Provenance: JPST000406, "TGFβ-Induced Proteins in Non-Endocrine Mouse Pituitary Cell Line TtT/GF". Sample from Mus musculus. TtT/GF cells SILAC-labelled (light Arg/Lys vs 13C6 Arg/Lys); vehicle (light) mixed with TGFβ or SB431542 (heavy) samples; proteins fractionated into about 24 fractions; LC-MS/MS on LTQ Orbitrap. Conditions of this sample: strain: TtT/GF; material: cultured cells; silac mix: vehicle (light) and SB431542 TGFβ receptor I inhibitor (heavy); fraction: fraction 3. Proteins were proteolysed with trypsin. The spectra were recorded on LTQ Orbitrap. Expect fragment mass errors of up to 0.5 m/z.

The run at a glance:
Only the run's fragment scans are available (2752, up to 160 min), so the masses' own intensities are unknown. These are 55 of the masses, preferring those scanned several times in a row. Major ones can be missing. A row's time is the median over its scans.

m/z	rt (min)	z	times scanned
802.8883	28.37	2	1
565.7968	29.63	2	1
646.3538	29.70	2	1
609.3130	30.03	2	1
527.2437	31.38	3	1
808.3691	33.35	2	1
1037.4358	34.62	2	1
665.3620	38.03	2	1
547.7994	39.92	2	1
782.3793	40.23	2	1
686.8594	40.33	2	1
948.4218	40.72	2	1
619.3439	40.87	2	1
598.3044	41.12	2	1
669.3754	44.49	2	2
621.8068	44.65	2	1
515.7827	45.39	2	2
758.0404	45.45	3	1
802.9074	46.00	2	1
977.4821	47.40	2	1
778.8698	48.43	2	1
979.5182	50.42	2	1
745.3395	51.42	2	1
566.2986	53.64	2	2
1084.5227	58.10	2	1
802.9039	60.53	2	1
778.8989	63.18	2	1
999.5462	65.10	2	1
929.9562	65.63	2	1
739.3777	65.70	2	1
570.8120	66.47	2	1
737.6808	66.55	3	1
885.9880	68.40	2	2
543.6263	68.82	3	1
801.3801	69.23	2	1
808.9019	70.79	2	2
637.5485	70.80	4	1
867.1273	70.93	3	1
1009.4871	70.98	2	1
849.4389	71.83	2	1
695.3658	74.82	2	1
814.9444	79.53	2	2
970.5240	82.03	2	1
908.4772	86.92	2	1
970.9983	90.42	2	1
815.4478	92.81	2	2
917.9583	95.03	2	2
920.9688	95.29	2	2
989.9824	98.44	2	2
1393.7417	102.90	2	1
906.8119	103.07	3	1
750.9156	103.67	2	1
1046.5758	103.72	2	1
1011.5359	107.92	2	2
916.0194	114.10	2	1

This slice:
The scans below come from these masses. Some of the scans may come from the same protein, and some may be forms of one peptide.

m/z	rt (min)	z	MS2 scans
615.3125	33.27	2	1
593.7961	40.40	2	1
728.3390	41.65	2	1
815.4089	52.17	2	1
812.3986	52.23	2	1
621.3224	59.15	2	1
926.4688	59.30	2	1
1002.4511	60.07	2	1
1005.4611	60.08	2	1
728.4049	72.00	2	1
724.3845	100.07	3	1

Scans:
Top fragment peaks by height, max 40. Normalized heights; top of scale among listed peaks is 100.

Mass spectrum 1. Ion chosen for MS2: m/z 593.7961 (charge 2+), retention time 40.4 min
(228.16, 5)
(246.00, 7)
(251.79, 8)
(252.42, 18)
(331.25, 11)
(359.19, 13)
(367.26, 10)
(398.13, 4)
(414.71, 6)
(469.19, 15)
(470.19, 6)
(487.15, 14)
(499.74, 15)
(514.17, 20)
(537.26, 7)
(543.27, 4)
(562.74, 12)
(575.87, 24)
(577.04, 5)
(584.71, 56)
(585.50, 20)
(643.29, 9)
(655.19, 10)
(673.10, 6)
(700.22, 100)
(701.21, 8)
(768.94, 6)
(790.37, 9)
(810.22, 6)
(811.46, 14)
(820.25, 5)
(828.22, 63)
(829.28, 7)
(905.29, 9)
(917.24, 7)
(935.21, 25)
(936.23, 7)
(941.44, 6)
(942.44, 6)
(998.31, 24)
Annotated peaks:
251.79 → y2 +AR(+6.02)
367.26 → y3 +D
514.17 → y4 +F
643.29 → y5 +E
700.22 → y6 +G
828.22 → y7 +Q
414.71 → y7^2
941.44 → y8 +L
998.31 → y9 +G
499.74 → y9^2
543.27 → y10^2 +S
246.00 → b3 +TSG
359.19 → b4 +L
487.15 → b5 +Q
673.10 → b7 +GE
820.25 → b8 +F
935.21 → b9 +D
810.22 → y7-18
228.16 → b3-18
469.19 → b5-18
655.19 → b7-18
917.24 → b9-18
331.25 → a4
584.71 → p-18^2
701.21 → y6 isotope
829.28 → y7 isotope
936.23 → b9 isotope
ID: TSGLQGEFDAR(+6.02) (99%)
Protein: Endoplasmic reticulum metallopeptidase 1 (Ermp1, Q3UVK0)

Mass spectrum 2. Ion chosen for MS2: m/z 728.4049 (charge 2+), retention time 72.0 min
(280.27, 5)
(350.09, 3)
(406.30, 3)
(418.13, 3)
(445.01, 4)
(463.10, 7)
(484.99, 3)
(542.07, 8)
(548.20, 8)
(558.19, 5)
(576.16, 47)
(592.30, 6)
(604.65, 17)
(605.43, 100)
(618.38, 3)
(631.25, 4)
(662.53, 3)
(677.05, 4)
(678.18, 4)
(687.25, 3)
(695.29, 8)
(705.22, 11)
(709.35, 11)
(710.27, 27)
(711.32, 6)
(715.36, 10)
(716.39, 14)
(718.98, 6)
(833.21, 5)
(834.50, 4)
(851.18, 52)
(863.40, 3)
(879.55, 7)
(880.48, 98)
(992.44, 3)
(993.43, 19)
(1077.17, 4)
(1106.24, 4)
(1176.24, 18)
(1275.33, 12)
Annotated peaks:
280.27 → y2 +VR(+6.02)
605.43 → y5 +PEV
880.48 → y7 +FQ
993.43 → y8 +L
618.38 → y10^2 +EL
350.09 → b3 +GYE
463.10 → b4 +L
576.16 → b5 +L
851.18 → b7 +FQ
1176.24 → b10 +PEV
1275.33 → b11 +V
715.36 → y6-18
716.39 → y6-17
863.40 → y7-17
445.01 → b4-18
558.19 → b5-18
705.22 → b6-18
833.21 → b7-18
548.20 → a5
695.29 → a6
ID: GYELLFQPEVVR(+6.02) (99%)
Protein: Catenin delta-1 (Ctnnd1, P30999)

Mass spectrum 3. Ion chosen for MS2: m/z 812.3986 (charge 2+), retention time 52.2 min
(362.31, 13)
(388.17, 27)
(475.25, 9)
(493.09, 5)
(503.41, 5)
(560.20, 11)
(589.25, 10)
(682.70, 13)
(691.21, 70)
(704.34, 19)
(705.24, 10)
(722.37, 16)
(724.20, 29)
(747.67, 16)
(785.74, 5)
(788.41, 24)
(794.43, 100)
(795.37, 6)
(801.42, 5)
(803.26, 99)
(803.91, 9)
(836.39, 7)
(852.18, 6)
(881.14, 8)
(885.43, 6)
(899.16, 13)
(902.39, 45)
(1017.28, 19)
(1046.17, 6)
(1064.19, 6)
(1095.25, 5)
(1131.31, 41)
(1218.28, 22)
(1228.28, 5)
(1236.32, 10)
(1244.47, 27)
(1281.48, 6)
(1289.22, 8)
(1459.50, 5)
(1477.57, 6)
Annotated peaks:
388.17 → y4
503.41 → y5 +D
560.20 → y6 +G
691.21 → y7 +M
788.41 → y8 +P
902.39 → y9 +N
1017.28 → y10 +D
1131.31 → y11 +N
1244.47 → y12 +L
747.67 → y14^2 +LH
493.09 → b4
722.37 → b6 +ND
836.39 → b7 +N
1064.19 → b9 +PM
1236.32 → b11 +GD
885.43 → y9-17
362.31 → b3-18
475.25 → b4-18
589.25 → b5-18
704.34 → b6-18
1046.17 → b9-18
1218.28 → b11-18
1459.50 → b14-18
803.26 → p-18^2
ID: ELHLNDNPMGDAGLK (99%)
Protein: Ribonuclease inhibitor (Rnh1, Q91VI7)

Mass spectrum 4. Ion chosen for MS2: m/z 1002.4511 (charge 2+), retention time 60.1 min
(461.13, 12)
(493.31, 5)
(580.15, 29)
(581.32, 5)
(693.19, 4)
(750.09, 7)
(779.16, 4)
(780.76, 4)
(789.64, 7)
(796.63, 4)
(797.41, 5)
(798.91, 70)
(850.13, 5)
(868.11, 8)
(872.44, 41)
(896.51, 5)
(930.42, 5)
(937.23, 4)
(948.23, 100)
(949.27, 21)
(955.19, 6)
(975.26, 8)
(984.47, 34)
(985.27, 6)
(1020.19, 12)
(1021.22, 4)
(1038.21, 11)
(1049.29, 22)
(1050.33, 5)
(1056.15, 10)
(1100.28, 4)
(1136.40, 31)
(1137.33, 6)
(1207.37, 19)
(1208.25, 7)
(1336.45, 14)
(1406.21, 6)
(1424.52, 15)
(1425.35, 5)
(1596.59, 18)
Annotated peaks:
580.15 → y5
693.19 → y6 +I
750.09 → y7 +G
948.23 → y9 +PT
1049.29 → y10 +T
1136.40 → y11 +S
1207.37 → y12 +A
1336.45 → y13 +E
1596.59 → y15 +PY
798.91 → y15^2
872.44 → y16^2 +F
868.11 → b7
955.19 → b8 +S
1056.15 → b9 +T
1424.52 → b13
789.64 → y15-18^2
779.16 → b6-18
850.13 → b7-18
937.23 → b8-18
1038.21 → b9-18
581.32 → y5 isotope
949.27 → y9 isotope
1050.33 → y10 isotope
1137.33 → y11 isotope
1208.25 → y12 isotope
1425.35 → b13 isotope
ID: EMFPYEASTPTGISASC(+57.02)R (99%)
Protein: Lamina-associated polypeptide 2, isoforms beta/delta/epsilon/gamma (Tmpo, Q61029)

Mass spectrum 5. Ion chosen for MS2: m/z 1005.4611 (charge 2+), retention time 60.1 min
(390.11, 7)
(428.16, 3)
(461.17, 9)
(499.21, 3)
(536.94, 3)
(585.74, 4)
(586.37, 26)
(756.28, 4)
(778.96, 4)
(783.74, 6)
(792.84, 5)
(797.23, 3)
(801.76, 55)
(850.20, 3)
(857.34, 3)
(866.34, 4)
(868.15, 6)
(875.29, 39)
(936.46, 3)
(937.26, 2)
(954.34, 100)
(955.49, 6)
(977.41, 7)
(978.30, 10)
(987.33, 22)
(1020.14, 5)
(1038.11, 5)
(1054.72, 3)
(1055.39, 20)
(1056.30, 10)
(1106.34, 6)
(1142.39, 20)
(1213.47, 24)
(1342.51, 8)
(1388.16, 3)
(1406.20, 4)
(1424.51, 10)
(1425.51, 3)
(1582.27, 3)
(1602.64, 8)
Against scan 4, the neutral mass is about 6.02 Da heavier. Recurring here: scan 4's b7 and b13. Shifted by that mass: scan 4's y7 to 756.28, y9 to 954.34, y10 to 1055.39, y11 to 1142.39, y12 to 1213.47.
Annotated peaks:
428.16 → y3 +SC(+57.02)R(+6.02)
499.21 → y4 +A
756.28 → y7 +GIS
857.34 → y8 +T
954.34 → y9 +P
1055.39 → y10 +T
1142.39 → y11 +S
1213.47 → y12 +A
1342.51 → y13 +E
1602.64 → y15 +PY
801.76 → y15^2
875.29 → y16^2 +F
797.23 → b6
868.15 → b7 +A
1424.51 → b13
936.46 → y9-18
792.84 → y15-18^2
866.34 → y16-18^2
390.11 → b3-18
850.20 → b7-18
955.49 → y9 isotope
1425.51 → b13 isotope
ID: EMFPYEASTPTGISASC(+57.02)R(+6.02) (99%)
Protein: Lamina-associated polypeptide 2, isoforms beta/delta/epsilon/gamma (Tmpo, Q61029)

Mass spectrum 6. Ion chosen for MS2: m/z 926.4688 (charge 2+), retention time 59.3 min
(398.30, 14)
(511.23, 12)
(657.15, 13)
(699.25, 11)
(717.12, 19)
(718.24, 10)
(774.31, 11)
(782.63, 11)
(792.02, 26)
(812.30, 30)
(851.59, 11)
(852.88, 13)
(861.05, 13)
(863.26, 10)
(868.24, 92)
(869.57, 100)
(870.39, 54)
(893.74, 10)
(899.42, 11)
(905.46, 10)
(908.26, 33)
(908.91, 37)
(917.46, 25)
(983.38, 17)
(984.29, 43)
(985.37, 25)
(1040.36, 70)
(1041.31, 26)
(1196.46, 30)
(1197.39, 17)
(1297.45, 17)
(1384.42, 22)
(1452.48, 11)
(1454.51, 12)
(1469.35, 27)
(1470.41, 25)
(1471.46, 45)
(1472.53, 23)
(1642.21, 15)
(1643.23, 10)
Annotated peaks:
398.30 → y4
511.23 → y5 +L
868.24 → y9
983.38 → y10 +D
1040.36 → y11 +G
1196.46 → y13 +GV
1297.45 → y14 +T
1384.42 → y15 +S
1471.46 → y16 +S
812.30 → b9
984.29 → b11 +GD
1454.51 → b16
869.57 → b10 or y19^2
917.46 → p-18^2
985.37 → b11 isotope
1197.39 → y13 isotope
1472.53 → y16 isotope
ID: IPGISSTGVGDGGNELGMGK(+6.02) (99%)
Protein: D-glutamate cyclase, mitochondrial (Dglucy, Q8BH86)

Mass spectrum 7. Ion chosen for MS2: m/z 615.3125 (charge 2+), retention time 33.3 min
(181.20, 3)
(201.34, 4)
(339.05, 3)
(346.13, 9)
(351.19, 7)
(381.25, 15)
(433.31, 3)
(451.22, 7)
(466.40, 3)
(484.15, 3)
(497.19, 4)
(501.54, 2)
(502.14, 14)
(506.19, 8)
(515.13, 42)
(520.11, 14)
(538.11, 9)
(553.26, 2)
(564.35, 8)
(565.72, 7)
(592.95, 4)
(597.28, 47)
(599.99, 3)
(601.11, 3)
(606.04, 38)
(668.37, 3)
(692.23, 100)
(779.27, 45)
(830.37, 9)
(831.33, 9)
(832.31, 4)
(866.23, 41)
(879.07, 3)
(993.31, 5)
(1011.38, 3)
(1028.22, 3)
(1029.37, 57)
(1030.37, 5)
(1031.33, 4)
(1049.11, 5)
Annotated peaks:
351.19 → y3 +GIR(+6.02)
692.23 → y6 +PED
779.27 → y7 +S
866.23 → y8 +S
1029.37 → y9 +Y
515.13 → y9^2
565.72 → y10^2 +T
451.22 → b4
538.11 → b5 +S
381.25 → y7-18^2
1011.38 → y9-18
346.13 → b3-18
520.11 → b5-18
606.04 → p-18^2
1030.37 → y9 isotope
ID: VTYSSPEDGIR(+6.02) (99%)
Protein: Fibronectin (Fn1, P11276)

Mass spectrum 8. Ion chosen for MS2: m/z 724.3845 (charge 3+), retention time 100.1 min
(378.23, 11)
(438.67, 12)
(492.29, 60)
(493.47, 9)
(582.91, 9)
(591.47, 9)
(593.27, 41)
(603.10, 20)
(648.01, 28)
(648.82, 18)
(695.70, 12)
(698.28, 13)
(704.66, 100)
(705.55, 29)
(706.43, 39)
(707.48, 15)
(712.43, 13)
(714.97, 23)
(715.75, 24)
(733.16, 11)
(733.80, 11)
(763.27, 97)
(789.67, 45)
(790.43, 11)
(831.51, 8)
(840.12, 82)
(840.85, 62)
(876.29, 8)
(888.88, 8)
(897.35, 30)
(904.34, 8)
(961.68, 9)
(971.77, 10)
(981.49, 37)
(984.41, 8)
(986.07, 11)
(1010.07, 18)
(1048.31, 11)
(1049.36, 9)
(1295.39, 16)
Annotated peaks:
378.23 → y4
492.29 → y5 +N
593.27 → y6 +T
706.43 → y7 +I
763.27 → y8 +G
438.67 → y9^2 +L
704.66 → b12^2
733.80 → b13^2 +G
789.67 → b14^2 +I
840.12 → b15^2 +T
897.35 → b16^2 +N
981.49 → b18^2 +PA
1010.07 → b19^2 +G
582.91 → b10-18^2
831.51 → b15-18^2
888.88 → b16-17^2 or b16-18^2
493.47 → y5 isotope
707.48 → y7 isotope
ID: DEGWLAEHMLILGITNPAGK(+6.02) (90%)
Protein: Phosphoenolpyruvate carboxykinase [GTP], mitochondrial (Pck2, Q8BH04)

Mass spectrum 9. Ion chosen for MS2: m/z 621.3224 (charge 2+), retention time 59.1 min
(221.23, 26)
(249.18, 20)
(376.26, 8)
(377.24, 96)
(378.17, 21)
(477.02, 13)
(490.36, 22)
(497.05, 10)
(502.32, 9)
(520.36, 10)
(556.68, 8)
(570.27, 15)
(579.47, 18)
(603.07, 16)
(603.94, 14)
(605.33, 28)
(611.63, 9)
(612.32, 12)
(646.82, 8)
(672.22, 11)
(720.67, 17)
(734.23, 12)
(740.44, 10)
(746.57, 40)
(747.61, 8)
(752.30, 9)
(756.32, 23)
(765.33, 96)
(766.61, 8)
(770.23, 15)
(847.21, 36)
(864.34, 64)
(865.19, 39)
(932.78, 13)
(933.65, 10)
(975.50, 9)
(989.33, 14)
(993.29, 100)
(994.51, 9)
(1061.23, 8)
Annotated peaks:
377.24 → y3 +PVR(+6.02)
490.36 → y4 +L
605.33 → y5 +D
765.33 → y6 +C(+57.02)
864.34 → y7 +V
993.29 → y8 +E
249.18 → b2 +TF
477.02 → b4 +EV
752.30 → b6 +C(+57.02)D
1061.23 → b9 +LPV
975.50 → y8-18
734.23 → b6-18
221.23 → a2
612.32 → p-18^2
865.19 → y7 isotope
ID: TFEVC(+57.02)DLPVR(+6.02) (99%)
Protein: Coatomer subunit beta' (Copb2, O55029)

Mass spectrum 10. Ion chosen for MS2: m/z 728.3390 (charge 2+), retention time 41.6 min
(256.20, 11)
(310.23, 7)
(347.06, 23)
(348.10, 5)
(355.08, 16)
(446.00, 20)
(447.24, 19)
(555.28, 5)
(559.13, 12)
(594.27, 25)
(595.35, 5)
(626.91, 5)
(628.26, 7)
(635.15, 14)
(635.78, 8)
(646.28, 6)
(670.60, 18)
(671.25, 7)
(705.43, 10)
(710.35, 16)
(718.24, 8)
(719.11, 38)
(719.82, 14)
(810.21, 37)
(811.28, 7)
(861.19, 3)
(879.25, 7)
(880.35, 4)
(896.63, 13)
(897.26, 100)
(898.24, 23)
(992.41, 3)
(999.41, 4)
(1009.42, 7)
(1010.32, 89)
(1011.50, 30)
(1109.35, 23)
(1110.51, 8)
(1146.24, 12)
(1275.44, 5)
Annotated peaks:
310.23 → y2 +ER(+6.02)
594.27 → y4 +FH
810.21 → y6 +SE
897.26 → y7 +S
1010.32 → y8 +I
1109.35 → y9 +V
555.28 → y9^2
635.15 → y10^2 +C(+57.02)
670.60 → y11^2 +A
347.06 → b3 +DAC(+57.02)
446.00 → b4 +V
559.13 → b5 +I
646.28 → b6 +S
1009.42 → b9 +SEF
1146.24 → b10 +H
1275.44 → b11 +E
879.25 → y7-18
992.41 → y8-18
628.26 → b6-18
719.11 → p-18^2
595.35 → y4 isotope
811.28 → y6 isotope
898.24 → y7 isotope
1011.50 → y8 isotope
1110.51 → y9 isotope
ID: DAC(+57.02)VISSEFHER(+6.02) (99%)
Protein: Transmembrane 9 superfamily member 2 (Tm9sf2, P58021)

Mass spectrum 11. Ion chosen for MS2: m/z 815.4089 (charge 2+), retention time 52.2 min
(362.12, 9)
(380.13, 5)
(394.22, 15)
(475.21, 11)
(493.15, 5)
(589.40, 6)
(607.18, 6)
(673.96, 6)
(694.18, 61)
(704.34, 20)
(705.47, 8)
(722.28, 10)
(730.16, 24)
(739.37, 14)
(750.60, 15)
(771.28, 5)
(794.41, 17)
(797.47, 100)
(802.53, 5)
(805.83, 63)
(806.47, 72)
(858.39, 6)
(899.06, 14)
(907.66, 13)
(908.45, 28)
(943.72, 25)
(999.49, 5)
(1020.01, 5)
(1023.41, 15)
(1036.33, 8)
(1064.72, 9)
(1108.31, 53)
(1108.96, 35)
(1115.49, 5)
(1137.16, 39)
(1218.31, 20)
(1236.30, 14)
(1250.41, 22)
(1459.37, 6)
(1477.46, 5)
Against scan 3, this peptide measures about 6.02 Da heavier. The peaks in common include scan 3's b4 and b6. Shifted by that mass: that scan's y4 to 394.22, y8 to 794.41, y9 to 908.45, y10 to 1023.41, y12 to 1250.41.
Annotated peaks:
394.22 → y4
794.41 → y8
908.45 → y9 +N
1023.41 → y10 +D
1250.41 → y12 +LN
694.18 → y13^2 +H
380.13 → b3 +ELH
493.15 → b4 +L
607.18 → b5 +N
722.28 → b6 +D
1477.46 → b14
739.37 → b14^2
362.12 → b3-18
475.21 → b4-18
589.40 → b5-18
704.34 → b6-18
1036.33 → a9
806.47 → p-18^2
705.47 → b6-18 isotope
ID: ELHLNDNPMGDAGLK(+6.02) (99%)
Protein: Ribonuclease inhibitor (Rnh1, Q91VI7)

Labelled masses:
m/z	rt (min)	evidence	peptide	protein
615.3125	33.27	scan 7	VTYSSPEDGIR(+6.02)	Fn1
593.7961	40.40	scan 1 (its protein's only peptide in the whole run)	TSGLQGEFDAR(+6.02)	Ermp1 (rests on one peptide)
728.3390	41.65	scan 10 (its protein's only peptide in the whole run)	DAC(+57.02)VISSEFHER(+6.02)	Tm9sf2 (rests on one peptide)
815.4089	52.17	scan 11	ELHLNDNPMGDAGLK(+6.02)	Rnh1
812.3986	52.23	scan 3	ELHLNDNPMGDAGLK	Rnh1
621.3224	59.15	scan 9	TFEVC(+57.02)DLPVR(+6.02)	Copb2
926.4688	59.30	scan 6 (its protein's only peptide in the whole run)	IPGISSTGVGDGGNELGMGK(+6.02)	Dglucy (rests on one peptide)
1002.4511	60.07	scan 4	EMFPYEASTPTGISASC(+57.02)R	Tmpo
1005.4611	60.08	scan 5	EMFPYEASTPTGISASC(+57.02)R(+6.02)	Tmpo
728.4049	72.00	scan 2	GYELLFQPEVVR(+6.02)	Ctnnd1
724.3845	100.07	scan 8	DEGWLAEHMLILGITNPAGK(+6.02)	Pck2